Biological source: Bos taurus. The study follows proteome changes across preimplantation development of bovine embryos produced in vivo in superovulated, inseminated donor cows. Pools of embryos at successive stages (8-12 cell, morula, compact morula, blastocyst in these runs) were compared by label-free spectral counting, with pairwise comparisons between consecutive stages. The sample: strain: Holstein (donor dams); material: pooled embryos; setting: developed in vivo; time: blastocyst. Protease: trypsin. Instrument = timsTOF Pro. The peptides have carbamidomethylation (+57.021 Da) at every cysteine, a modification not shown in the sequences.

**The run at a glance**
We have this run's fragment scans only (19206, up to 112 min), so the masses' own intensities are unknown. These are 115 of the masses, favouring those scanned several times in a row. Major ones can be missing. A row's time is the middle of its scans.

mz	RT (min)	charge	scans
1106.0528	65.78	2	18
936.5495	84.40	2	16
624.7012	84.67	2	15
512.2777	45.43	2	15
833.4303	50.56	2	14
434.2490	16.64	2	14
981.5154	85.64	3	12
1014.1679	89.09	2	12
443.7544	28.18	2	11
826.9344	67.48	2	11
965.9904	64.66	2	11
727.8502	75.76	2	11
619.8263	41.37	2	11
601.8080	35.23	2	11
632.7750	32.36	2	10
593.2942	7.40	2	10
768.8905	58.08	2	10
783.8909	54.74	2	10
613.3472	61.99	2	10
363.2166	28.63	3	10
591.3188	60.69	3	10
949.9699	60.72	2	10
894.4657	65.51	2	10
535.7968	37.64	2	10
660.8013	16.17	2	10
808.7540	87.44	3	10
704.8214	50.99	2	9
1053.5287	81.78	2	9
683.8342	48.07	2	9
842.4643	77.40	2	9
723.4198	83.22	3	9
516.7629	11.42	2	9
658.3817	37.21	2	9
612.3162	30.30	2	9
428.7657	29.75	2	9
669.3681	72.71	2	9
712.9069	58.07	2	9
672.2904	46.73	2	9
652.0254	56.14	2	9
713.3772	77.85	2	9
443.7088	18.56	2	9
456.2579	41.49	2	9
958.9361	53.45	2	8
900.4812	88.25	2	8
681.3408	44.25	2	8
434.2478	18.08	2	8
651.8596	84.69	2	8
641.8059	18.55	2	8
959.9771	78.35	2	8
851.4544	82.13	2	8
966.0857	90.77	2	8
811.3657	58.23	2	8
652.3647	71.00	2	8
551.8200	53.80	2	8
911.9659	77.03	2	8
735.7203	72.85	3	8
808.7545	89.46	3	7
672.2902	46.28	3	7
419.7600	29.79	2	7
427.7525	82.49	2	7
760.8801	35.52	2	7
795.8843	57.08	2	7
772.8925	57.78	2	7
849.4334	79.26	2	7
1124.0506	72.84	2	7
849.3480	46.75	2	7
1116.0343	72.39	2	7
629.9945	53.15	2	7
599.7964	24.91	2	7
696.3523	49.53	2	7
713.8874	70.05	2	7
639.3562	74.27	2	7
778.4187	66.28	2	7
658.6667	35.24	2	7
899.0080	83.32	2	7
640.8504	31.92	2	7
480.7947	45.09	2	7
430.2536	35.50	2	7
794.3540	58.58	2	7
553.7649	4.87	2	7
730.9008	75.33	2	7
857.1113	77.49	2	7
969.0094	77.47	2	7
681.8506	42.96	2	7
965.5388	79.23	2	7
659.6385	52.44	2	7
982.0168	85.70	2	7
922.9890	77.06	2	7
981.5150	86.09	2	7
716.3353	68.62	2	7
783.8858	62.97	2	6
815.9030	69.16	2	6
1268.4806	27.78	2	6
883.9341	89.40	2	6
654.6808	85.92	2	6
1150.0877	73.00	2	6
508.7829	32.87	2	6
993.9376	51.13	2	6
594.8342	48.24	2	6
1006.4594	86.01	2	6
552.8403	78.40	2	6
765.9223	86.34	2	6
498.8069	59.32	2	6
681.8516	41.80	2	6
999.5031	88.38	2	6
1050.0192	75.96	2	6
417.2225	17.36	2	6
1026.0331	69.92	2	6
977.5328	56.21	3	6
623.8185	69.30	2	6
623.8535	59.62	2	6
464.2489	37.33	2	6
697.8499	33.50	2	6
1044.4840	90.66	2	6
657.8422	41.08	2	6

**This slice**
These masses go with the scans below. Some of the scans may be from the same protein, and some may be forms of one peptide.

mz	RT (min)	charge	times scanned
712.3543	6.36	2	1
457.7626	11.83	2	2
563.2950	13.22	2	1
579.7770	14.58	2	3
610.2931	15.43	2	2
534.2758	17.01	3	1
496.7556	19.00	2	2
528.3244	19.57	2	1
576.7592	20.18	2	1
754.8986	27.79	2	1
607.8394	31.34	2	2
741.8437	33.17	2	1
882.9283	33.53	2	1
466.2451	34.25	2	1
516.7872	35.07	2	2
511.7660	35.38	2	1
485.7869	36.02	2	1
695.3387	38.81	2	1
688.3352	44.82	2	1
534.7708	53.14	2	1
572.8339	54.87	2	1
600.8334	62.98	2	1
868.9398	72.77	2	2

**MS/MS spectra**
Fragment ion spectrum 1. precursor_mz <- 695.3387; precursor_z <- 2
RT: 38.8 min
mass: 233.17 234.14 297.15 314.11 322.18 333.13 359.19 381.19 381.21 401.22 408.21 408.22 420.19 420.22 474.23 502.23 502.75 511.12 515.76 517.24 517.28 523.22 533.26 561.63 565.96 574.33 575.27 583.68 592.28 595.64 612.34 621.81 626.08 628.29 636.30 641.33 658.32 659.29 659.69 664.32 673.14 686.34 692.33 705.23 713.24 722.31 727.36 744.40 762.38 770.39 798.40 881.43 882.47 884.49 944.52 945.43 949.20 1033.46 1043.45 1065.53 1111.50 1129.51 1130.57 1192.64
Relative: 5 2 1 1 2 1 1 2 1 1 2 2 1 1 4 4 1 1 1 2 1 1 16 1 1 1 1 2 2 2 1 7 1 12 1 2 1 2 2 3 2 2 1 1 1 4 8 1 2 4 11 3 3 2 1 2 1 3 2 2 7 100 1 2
Candidate sequences: {"FLPSM(ox)AVGYSSSK": "99%"}
Annotated peaks: {"233.17": "a2", "234.14": "y2", "408.21": "y4", "502.23": "int(PSM(ox)AV)", "592.28": "b5", "621.81": "y12²⁺", "628.29": "y6", "686.34": "precursor-H2O²⁺", "727.36": "y7", "762.38": "b7", "798.40": "y8", "881.43": "y9-CH4SO", "945.43": "y9", "1111.50": "y11-H2O", "1129.51": "y11"}

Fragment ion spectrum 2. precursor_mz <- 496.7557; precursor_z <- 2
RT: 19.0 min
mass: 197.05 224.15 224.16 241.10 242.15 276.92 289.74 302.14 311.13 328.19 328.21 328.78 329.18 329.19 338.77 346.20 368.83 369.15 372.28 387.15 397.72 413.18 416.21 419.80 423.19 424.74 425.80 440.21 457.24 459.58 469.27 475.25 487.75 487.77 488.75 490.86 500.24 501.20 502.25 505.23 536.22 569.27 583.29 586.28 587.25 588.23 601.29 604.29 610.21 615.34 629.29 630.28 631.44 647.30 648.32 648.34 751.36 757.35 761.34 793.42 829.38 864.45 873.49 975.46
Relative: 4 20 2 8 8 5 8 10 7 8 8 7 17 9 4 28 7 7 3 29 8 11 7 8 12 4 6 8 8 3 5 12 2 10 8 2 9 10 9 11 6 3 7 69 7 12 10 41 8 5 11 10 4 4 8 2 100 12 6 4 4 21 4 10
Candidate sequences: {"QLFEEQAK": "99%"}
Annotated peaks: {"242.15": "b2", "329.18": "y3-NH3", "346.20": "y3", "457.24": "y4-H2O", "475.25": "y4", "487.75": "precursor-H2O²⁺", "500.24": "b4-H2O", "586.28": "y5-H2O", "604.29": "y5", "629.29": "b5-H2O", "630.28": "b5-NH3", "647.30": "b5", "751.36": "y6", "757.35": "b6-H2O", "829.38": "b7-NH3", "864.45": "y7"}

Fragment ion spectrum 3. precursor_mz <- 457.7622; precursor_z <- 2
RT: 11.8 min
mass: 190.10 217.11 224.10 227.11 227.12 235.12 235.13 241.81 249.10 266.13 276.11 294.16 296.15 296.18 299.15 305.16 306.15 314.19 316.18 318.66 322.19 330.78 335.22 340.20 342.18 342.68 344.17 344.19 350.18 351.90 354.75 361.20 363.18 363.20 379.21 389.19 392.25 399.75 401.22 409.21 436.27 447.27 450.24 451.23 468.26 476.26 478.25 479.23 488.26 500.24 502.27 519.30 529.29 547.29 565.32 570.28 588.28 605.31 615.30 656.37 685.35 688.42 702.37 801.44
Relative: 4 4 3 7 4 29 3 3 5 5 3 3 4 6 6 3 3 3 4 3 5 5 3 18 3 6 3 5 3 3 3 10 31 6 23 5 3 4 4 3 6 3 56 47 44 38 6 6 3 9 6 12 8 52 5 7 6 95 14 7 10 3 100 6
Candidate sequences: {"LVPHQLAH": "99%"}
Annotated peaks: {"227.11": "y2", "235.12": "int(PH)", "266.13": "int(HQ)", "340.20": "y3", "363.18": "int(PHQ)", "379.21": "int(HQL)", "401.22": "y7²⁺", "447.27": "b4", "450.24": "y4-H2O", "451.23": "y4-NH3", "468.26": "y4", "476.26": "int(PHQL)", "547.29": "int(PHQLA)", "588.28": "y5-NH3", "605.31": "y5", "685.35": "y6-NH3", "688.42": "b6", "702.37": "y6", "801.44": "y7"}

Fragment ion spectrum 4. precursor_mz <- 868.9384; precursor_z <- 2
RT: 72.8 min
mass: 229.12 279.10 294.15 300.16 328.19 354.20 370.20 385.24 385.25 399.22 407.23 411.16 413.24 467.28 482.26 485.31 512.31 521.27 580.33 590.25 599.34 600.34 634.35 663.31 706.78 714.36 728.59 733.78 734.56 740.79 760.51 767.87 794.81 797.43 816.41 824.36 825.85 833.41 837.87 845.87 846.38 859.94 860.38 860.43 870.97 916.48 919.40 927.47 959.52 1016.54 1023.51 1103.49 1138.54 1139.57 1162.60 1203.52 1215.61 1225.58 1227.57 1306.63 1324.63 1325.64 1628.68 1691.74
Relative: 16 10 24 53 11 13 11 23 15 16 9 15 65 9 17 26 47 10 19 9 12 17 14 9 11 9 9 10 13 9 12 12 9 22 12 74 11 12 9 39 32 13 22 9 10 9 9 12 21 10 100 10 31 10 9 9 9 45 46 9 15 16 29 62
Candidate sequences: {"ALDLVSDPEYINLM(ox)K": "99%"}
Annotated peaks: {"294.15": "y2", "300.16": "b3", "328.19": "int(DLV)", "385.24": "a4", "407.23": "y3", "413.24": "b4", "512.31": "b5", "521.27": "y4", "599.34": "b6", "634.35": "y5", "714.36": "b7", "767.87": "y13-H2O²⁺", "797.43": "y6", "833.41": "y14²⁺", "859.94": "precursor-H2O²⁺", "860.43": "precursor-NH3²⁺", "959.52": "y8-CH4SO", "1023.51": "y8", "1138.54": "y9", "1225.58": "y10", "1306.63": "y11-H2O", "1324.63": "y11", "1325.64": "y11 iso1"}

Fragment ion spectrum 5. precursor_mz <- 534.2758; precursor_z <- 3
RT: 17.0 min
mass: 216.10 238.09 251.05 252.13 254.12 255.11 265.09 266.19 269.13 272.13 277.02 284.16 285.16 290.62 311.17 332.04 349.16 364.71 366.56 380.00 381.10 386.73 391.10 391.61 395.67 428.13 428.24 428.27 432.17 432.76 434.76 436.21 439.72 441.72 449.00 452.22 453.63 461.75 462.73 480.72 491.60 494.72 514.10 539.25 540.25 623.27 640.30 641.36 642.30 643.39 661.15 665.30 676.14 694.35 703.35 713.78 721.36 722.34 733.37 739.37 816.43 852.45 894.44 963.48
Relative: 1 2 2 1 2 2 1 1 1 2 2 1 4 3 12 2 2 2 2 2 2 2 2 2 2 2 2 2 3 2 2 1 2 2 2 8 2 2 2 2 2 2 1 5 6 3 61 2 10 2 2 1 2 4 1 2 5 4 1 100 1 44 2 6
Candidate sequences: not identified

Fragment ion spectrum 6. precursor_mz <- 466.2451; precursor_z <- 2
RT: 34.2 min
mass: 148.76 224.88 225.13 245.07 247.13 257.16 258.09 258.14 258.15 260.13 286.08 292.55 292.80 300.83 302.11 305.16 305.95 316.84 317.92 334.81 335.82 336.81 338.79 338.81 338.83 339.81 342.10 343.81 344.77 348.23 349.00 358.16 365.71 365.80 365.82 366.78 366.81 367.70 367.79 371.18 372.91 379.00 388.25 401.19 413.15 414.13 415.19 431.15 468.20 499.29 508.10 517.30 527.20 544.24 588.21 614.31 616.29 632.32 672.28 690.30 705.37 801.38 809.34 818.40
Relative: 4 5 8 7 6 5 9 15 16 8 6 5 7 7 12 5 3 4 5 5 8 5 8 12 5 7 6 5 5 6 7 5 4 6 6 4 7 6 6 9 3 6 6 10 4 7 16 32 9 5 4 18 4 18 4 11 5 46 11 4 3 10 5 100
Candidate sequences: {"IWDELQK": "98%"}
Annotated peaks: {"245.07": "int(DE)", "257.16": "y2-H2O", "258.14": "y2-NH3", "302.11": "int(WD)", "358.16": "int(DEL)", "388.25": "y3", "415.19": "b3", "431.15": "int(WDE)", "499.29": "y4-H2O", "517.30": "y4", "544.24": "b4", "614.31": "y5-H2O", "632.32": "y5", "801.38": "y6-NH3", "818.40": "y6"}

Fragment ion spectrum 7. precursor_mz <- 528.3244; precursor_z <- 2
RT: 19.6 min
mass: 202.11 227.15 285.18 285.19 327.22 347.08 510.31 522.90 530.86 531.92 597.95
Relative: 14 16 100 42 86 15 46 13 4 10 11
Candidate sequences: {"GVKPQAKTVK": "60%", "another sequence or form": "40%"}
Annotated peaks: {"285.19": "b3", "510.31": "b5"}

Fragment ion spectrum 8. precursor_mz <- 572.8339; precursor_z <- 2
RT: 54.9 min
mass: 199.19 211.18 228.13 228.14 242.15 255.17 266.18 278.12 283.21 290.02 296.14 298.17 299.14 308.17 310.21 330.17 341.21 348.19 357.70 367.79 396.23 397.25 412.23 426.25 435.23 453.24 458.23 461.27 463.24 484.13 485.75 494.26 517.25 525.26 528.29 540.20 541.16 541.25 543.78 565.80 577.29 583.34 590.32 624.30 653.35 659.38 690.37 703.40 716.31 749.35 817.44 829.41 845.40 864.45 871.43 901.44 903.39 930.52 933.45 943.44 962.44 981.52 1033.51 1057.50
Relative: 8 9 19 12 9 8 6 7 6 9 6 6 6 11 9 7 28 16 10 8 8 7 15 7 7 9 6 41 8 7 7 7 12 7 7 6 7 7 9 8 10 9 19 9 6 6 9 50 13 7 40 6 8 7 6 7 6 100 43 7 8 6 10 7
Candidate sequences: {"TILNLEISNK": "99%"}
Annotated peaks: {"310.21": "b3-H2O", "330.17": "y3-H2O", "341.21": "int(ILN)", "348.19": "y3", "461.27": "y4", "703.40": "y6", "817.44": "y7", "930.52": "y8", "981.52": "b9-NH3"}

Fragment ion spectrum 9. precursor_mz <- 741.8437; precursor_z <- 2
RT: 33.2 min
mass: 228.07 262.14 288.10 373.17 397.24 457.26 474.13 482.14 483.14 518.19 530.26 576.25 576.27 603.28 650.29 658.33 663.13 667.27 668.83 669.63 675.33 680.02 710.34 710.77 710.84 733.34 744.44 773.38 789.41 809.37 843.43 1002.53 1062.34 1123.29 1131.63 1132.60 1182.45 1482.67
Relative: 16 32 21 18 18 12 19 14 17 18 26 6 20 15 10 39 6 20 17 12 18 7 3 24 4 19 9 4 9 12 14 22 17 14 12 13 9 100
Candidate sequences: {"M(ox)GM(ox)ETLLVANEDK": "90%"}
Annotated peaks: {"262.14": "y2", "288.10": "b3-CH4SO", "373.17": "y3-H2O", "518.19": "b5-CH4SO", "576.27": "y5", "675.33": "y6", "733.34": "precursor-NH3²⁺", "843.43": "b8-CH4SO", "1002.53": "y9"}

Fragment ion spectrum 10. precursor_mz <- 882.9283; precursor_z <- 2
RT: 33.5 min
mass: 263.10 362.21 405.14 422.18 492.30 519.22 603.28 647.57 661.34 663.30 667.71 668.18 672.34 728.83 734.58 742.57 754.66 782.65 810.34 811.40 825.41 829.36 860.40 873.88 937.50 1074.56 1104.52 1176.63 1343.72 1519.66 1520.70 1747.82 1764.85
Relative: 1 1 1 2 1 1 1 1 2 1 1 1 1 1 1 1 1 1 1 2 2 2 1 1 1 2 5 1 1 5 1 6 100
Candidate sequences: {"GSYNPATHIYTAQDVK": "90%"}
Annotated peaks: {"405.14": "b4-NH3", "519.22": "b5", "603.28": "b11²⁺", "661.34": "y6", "672.34": "y12²⁺", "810.34": "b8-H2O", "937.50": "y8", "1074.56": "y9", "1104.52": "b10", "1343.72": "y12", "1519.66": "b14", "1764.85": "precursor"}

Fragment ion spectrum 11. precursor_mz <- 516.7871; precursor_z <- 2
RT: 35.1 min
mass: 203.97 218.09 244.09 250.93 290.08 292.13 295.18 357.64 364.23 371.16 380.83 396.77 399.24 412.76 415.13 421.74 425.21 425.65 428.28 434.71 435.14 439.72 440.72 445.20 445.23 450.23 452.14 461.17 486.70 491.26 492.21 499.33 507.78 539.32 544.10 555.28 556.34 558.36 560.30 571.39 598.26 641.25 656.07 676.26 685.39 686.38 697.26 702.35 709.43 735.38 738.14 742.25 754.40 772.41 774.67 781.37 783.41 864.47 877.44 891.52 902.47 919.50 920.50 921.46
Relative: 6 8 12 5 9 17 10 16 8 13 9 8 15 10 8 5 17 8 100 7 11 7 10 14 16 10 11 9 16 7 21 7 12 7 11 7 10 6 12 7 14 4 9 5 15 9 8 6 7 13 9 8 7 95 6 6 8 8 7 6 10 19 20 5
Candidate sequences: {"LFSEQPLAK": "99%"}
Annotated peaks: {"428.28": "y4", "492.21": "int(FSEQ)", "507.78": "precursor-H2O²⁺", "539.32": "y5-NH3", "556.34": "y5", "685.39": "y6", "702.35": "b6", "754.40": "y7-H2O", "772.41": "y7", "902.47": "y8-NH3", "919.50": "y8", "920.50": "y8 iso1"}

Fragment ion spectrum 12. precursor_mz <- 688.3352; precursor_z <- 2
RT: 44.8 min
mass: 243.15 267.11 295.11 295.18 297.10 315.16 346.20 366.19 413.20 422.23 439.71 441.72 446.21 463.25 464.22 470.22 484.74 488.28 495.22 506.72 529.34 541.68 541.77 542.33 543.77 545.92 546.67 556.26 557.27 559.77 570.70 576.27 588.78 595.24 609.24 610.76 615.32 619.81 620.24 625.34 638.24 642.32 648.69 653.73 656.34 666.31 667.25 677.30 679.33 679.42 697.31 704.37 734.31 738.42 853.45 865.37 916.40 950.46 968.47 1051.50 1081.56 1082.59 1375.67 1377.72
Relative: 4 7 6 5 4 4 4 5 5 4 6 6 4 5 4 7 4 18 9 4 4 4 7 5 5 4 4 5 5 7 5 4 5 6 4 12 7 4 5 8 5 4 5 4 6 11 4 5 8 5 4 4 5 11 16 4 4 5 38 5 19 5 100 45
Candidate sequences: {"M(ox)FIDDLHNLNK": "99%"}
Annotated peaks: {"267.11": "a2", "295.11": "b2", "484.74": "y8²⁺", "488.28": "y4", "620.24": "b5-H2O", "625.34": "y5", "638.24": "b5", "656.34": "precursor-CH4SO²⁺", "679.33": "precursor-H2O²⁺", "738.42": "y6", "853.45": "y7", "950.46": "y8-H2O", "968.47": "y8", "1081.56": "y9"}

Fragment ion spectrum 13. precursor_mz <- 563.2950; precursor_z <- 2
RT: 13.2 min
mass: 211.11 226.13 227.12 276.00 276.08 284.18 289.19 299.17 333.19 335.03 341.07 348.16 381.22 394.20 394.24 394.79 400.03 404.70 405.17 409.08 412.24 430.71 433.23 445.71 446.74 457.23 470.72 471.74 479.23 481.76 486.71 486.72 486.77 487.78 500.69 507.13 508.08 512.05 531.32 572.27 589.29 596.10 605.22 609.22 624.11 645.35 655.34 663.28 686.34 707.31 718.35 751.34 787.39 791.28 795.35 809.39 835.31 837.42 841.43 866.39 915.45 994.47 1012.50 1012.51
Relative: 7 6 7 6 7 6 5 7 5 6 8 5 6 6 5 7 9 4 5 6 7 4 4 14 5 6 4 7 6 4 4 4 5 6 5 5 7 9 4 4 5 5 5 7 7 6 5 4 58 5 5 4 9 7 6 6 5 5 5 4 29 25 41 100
Candidate sequences: {"LPGATPNGEAAK": "99%"}
Annotated peaks: {"289.19": "y3", "394.20": "y8²⁺", "457.23": "y5-H2O", "572.27": "y6-NH3", "589.29": "y6", "686.34": "y7", "787.39": "y8", "837.42": "b9", "915.45": "y10", "1012.51": "y11"}

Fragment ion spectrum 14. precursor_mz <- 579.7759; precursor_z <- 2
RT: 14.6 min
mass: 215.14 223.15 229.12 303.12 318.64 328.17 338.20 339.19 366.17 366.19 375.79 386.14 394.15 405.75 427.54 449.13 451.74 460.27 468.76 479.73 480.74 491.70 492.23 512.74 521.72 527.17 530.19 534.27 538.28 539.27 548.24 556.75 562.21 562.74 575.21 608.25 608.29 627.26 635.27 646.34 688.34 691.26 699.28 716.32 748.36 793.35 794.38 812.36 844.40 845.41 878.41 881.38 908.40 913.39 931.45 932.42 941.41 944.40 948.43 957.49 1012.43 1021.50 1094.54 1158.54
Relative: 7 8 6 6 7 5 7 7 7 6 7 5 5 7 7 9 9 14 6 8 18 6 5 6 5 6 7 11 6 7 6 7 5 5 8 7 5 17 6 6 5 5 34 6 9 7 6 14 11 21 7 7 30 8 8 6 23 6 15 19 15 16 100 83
Candidate sequences: {"HLDM(ox)ADLEAK": "99%"}
Annotated peaks: {"223.15": "a2", "366.17": "b3", "460.27": "y4", "635.27": "b6-CH4SO", "646.34": "y6", "699.28": "b6", "748.36": "b7-CH4SO", "812.36": "b7", "844.40": "y8-CH4SO", "908.40": "y8", "941.41": "b8", "948.43": "b9-CH4SO", "1012.43": "b9", "1021.50": "y9", "1158.54": "precursor"}

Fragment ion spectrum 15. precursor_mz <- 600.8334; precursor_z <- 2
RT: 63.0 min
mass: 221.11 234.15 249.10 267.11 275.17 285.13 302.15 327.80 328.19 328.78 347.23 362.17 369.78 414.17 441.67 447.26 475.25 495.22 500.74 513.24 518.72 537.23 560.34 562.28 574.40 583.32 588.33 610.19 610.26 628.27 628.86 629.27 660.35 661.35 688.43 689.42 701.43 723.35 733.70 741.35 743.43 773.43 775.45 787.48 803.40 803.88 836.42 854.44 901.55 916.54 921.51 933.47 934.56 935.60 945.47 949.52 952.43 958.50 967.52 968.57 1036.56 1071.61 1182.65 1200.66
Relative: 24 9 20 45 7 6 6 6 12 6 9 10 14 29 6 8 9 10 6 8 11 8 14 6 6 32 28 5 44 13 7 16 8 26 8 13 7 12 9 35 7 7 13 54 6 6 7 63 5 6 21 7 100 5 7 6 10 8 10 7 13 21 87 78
Candidate sequences: {"EHFVDLLLSK": "99%"}
Annotated peaks: {"234.15": "y2", "249.10": "b2-H2O", "267.11": "b2", "285.13": "int(HF)", "347.23": "y3", "362.17": "b6-H2O²⁺", "414.17": "b3", "475.25": "b8-H2O²⁺", "495.22": "b4-H2O", "513.24": "b4", "610.26": "b5-H2O", "628.27": "b5", "688.43": "y6", "723.35": "b6-H2O", "741.35": "b6", "787.48": "y7", "836.42": "b7-H2O", "854.44": "b7", "916.54": "y8-H2O", "934.56": "y8", "949.52": "b8-H2O", "967.52": "b8", "1036.56": "b9-H2O", "1071.61": "y9", "1200.66": "precursor"}

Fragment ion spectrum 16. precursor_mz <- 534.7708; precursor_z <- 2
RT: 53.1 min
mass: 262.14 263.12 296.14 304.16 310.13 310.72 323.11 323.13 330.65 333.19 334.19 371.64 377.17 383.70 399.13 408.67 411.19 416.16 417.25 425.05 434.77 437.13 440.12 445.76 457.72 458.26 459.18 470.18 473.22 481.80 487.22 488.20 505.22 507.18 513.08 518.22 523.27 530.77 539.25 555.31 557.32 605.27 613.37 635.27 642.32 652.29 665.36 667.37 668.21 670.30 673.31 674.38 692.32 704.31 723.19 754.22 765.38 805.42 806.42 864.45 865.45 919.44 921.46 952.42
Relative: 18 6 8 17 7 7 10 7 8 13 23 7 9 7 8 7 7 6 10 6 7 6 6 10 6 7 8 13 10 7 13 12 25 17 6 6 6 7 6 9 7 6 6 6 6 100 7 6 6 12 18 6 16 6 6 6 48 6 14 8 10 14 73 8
Candidate sequences: {"FGVLFQDDK": "99%"}
Annotated peaks: {"262.14": "y2", "304.16": "b3", "377.17": "y3", "417.25": "b4", "487.22": "y4-H2O", "488.20": "y4-NH3", "505.22": "y4", "635.27": "y5-NH3", "652.29": "y5", "765.38": "y6", "921.46": "y8"}

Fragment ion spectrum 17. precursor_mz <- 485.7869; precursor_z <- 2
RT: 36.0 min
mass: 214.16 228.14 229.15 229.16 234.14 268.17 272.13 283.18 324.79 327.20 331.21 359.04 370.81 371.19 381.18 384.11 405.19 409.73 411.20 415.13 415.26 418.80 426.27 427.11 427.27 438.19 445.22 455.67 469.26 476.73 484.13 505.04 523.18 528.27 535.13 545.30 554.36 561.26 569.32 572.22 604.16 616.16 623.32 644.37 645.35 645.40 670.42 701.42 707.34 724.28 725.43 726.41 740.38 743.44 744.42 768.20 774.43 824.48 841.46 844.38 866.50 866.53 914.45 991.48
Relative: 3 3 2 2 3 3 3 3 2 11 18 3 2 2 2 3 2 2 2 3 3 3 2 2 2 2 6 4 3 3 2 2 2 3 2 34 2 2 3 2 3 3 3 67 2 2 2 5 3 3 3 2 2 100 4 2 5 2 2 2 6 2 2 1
Candidate sequences: {"NIVVVDGVR": "99%"}
Annotated peaks: {"327.20": "b3", "331.21": "y3", "371.19": "int(VVDG)", "426.27": "b4", "528.27": "y5-NH3", "545.30": "y5", "644.37": "y6", "725.43": "y7-H2O", "726.41": "y7-NH3", "743.44": "y7"}

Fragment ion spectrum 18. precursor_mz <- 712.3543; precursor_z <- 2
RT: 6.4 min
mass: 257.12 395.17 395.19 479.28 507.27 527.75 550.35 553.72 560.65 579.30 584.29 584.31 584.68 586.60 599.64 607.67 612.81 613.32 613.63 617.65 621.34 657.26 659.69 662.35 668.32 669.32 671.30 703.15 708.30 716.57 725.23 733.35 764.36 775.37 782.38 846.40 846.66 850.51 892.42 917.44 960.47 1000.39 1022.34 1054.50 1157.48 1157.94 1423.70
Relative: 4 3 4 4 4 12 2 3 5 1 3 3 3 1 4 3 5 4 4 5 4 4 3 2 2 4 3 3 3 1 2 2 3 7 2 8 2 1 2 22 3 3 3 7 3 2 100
Candidate sequences: {"AQGLHAADQNAATR": "99%"}
Annotated peaks: {"257.12": "b3", "395.17": "int(HAAD)", "507.27": "b5", "527.75": "y10²⁺", "584.29": "y11²⁺", "612.81": "y12²⁺", "668.32": "y13-NH3²⁺", "764.36": "b8", "775.37": "y7", "846.40": "y8", "892.42": "b9", "917.44": "y9", "1054.50": "y10", "1423.70": "precursor"}

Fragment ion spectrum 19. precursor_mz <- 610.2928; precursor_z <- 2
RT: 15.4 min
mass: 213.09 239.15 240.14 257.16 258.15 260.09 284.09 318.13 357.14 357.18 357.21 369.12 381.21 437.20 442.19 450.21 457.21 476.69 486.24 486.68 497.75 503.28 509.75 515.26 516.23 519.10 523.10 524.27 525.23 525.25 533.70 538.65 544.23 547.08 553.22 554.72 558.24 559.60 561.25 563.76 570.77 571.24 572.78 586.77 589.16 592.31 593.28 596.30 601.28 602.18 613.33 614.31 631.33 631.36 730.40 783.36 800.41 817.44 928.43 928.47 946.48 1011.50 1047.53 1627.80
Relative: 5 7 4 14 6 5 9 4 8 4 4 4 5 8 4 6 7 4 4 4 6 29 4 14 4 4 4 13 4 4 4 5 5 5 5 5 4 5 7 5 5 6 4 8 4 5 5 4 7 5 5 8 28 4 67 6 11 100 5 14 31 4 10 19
Candidate sequences: {"GDTESVQDIQK": "99%"}
Annotated peaks: {"257.16": "y2-H2O", "258.15": "y2-NH3", "357.18": "int(QDI)", "503.28": "y4", "515.26": "y9-H2O²⁺", "524.27": "y9²⁺", "571.24": "b6-H2O", "572.78": "y10-H2O²⁺", "601.28": "precursor-H2O²⁺", "613.33": "y5-H2O", "614.31": "y5-NH3", "631.33": "y5", "730.40": "y6", "800.41": "y7-NH3", "817.44": "y7", "928.47": "y8-H2O", "946.48": "y8", "1047.53": "y9"}

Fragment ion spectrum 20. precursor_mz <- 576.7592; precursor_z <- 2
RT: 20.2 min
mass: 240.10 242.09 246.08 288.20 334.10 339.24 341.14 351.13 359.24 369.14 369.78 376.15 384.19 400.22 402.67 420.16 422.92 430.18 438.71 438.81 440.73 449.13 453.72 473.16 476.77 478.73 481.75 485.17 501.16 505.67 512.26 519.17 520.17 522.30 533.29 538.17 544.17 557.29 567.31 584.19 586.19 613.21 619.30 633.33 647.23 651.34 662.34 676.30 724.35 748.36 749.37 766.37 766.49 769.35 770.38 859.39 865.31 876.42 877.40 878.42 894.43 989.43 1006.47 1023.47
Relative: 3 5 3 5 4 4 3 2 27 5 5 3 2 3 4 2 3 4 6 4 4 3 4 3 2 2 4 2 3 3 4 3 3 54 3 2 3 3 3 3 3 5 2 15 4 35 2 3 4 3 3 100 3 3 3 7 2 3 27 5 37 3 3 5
Candidate sequences: {"EEQDEYALR": "99%"}
Annotated peaks: {"359.24": "y3", "369.14": "b3-H2O", "438.71": "y7-H2O²⁺", "522.30": "y4", "613.21": "b5-H2O", "651.34": "y5", "748.36": "y6-H2O", "766.37": "y6", "865.31": "b7", "876.42": "y7-H2O", "877.40": "y7-NH3", "894.43": "y7", "1023.47": "y8"}

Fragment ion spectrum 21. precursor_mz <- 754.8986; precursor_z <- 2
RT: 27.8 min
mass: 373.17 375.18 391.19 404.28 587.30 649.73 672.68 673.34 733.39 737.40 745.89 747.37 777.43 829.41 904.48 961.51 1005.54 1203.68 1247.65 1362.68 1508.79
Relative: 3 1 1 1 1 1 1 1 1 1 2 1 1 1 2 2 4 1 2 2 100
Candidate sequences: {"LITREYQTIEDK": "90%"}
Annotated peaks: {"373.17": "y3-H2O", "587.30": "y5-H2O", "673.34": "b11-NH3²⁺", "745.89": "precursor-H2O²⁺", "904.48": "b7", "1005.54": "b8", "1247.65": "b10", "1362.68": "b11", "1508.79": "precursor"}

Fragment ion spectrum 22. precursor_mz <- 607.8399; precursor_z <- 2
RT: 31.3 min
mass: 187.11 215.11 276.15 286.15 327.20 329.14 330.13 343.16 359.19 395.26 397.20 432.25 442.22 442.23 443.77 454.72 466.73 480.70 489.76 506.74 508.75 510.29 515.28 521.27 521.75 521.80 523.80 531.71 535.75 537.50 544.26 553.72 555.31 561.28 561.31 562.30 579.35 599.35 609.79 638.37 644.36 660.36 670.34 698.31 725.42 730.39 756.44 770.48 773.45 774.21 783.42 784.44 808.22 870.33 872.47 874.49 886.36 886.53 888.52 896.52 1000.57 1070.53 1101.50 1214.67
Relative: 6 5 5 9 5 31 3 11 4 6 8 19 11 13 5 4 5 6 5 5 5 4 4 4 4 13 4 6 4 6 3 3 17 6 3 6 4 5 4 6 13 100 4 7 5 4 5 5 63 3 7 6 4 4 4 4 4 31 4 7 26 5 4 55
Candidate sequences: {"DVNILVEREK": "99%"}
Annotated peaks: {"215.11": "b2", "276.15": "y2", "286.15": "int(ER)", "327.20": "int(VNI)", "329.14": "b3", "432.25": "y3", "442.23": "b4", "443.77": "y7²⁺", "544.26": "y4-NH3", "555.31": "b5", "561.31": "y4", "660.36": "y5", "773.45": "y6", "783.42": "b7", "886.53": "y7", "1000.57": "y8", "1214.67": "precursor"}

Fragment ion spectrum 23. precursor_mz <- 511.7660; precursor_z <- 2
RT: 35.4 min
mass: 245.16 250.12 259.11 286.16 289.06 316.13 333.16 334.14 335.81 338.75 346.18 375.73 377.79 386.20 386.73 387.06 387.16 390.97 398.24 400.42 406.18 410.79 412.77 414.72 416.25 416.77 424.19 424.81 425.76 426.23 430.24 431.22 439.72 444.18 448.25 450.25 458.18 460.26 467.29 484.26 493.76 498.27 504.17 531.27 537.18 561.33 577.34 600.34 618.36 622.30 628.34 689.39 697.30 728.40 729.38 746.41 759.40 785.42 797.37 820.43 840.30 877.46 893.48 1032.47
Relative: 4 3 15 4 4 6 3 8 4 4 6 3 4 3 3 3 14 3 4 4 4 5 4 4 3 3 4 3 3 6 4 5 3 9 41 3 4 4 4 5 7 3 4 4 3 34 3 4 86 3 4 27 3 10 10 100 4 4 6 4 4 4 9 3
Candidate sequences: {"EFGAGLSSVR": "99%"}
Annotated peaks: {"259.11": "b2-H2O", "316.13": "b3-H2O", "333.16": "int(FGAG)", "334.14": "b3", "387.16": "b4-H2O", "430.24": "y4-H2O", "431.22": "y4-NH3", "444.18": "b5-H2O", "448.25": "y4", "561.33": "y5", "600.34": "y6-H2O", "618.36": "y6", "689.39": "y7", "728.40": "y8-H2O", "729.38": "y8-NH3", "746.41": "y8", "893.48": "y9"}

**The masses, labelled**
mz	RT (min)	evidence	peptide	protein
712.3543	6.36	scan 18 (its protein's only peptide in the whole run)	AQGLHAADQNAATR	PDP2 (rests on one peptide)
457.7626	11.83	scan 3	LVPHQLAH	COX5B
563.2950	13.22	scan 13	LPGATPNGEAAK	PPFIBP2
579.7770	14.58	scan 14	HLDM(ox)ADLEAK	GCAT
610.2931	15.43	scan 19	GDTESVQDIQK	LRPPRC
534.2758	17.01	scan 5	unassigned	-
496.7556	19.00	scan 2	QLFEEQAK	KARS1
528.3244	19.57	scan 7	GVKPQAKTVK (uncertain)	NOLC1, if the peptide is right
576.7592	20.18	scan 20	EEQDEYALR	HADHB
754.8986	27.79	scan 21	LITREYQTIEDK	ORM1
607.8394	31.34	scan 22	DVNILVEREK	LRPPRC
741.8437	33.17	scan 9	M(ox)GM(ox)ETLLVANEDK	PPFIBP2
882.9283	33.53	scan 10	GSYNPATHIYTAQDVK	HEXA
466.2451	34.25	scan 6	IWDELQK	LRPPRC
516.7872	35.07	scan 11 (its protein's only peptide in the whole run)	LFSEQPLAK	MRPS33 (rests on one peptide)
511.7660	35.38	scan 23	EFGAGLSSVR	GCAT
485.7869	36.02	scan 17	NIVVVDGVR	HADHB
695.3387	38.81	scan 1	FLPSM(ox)AVGYSSSK	SRM
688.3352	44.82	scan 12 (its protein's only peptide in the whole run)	M(ox)FIDDLHNLNK	MRPL51 (rests on one peptide)
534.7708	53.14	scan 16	FGVLFQDDK	ABRACL
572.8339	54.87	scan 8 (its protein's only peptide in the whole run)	TILNLEISNK	CCAR1 (rests on one peptide)
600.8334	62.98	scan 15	EHFVDLLLSK	ORM1
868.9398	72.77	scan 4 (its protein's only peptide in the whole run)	ALDLVSDPEYINLM(ox)K	MINDY3 (rests on one peptide)

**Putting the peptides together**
- Scans 6, 19 and 22: 3 peptides of Leucine-rich PPR motif-containing protein, mitochondrial (LRPPRC, A0AAA9SR44). These scans cover residues 150-156, 652-661 and 1163-1173 of its 1404 residues.
- Scans 9 and 13: 2 peptides of PPFIA binding protein 2 (PPFIBP2, F1N311). These scans cover residues 283-295 and 428-439 of its 925 residues.
- Scans 14 and 23: 2 peptides of 2-amino-3-ketobutyrate coenzyme A ligase, mitochondrial (GCAT, Q0P5L8). These scans cover residues 94-103 and 178-187 of its 419 residues.
- Scans 15 and 21: 2 peptides of Alpha-1-acid glycoprotein (ORM1, Q3SZR3). These scans cover residues 79-90 and 115-124 of its 202 residues.
- Scans 17 and 20: 2 peptides of Trifunctional enzyme subunit beta, mitochondrial (HADHB, O46629). These scans cover residues 54-62 and 240-248 of its 475 residues.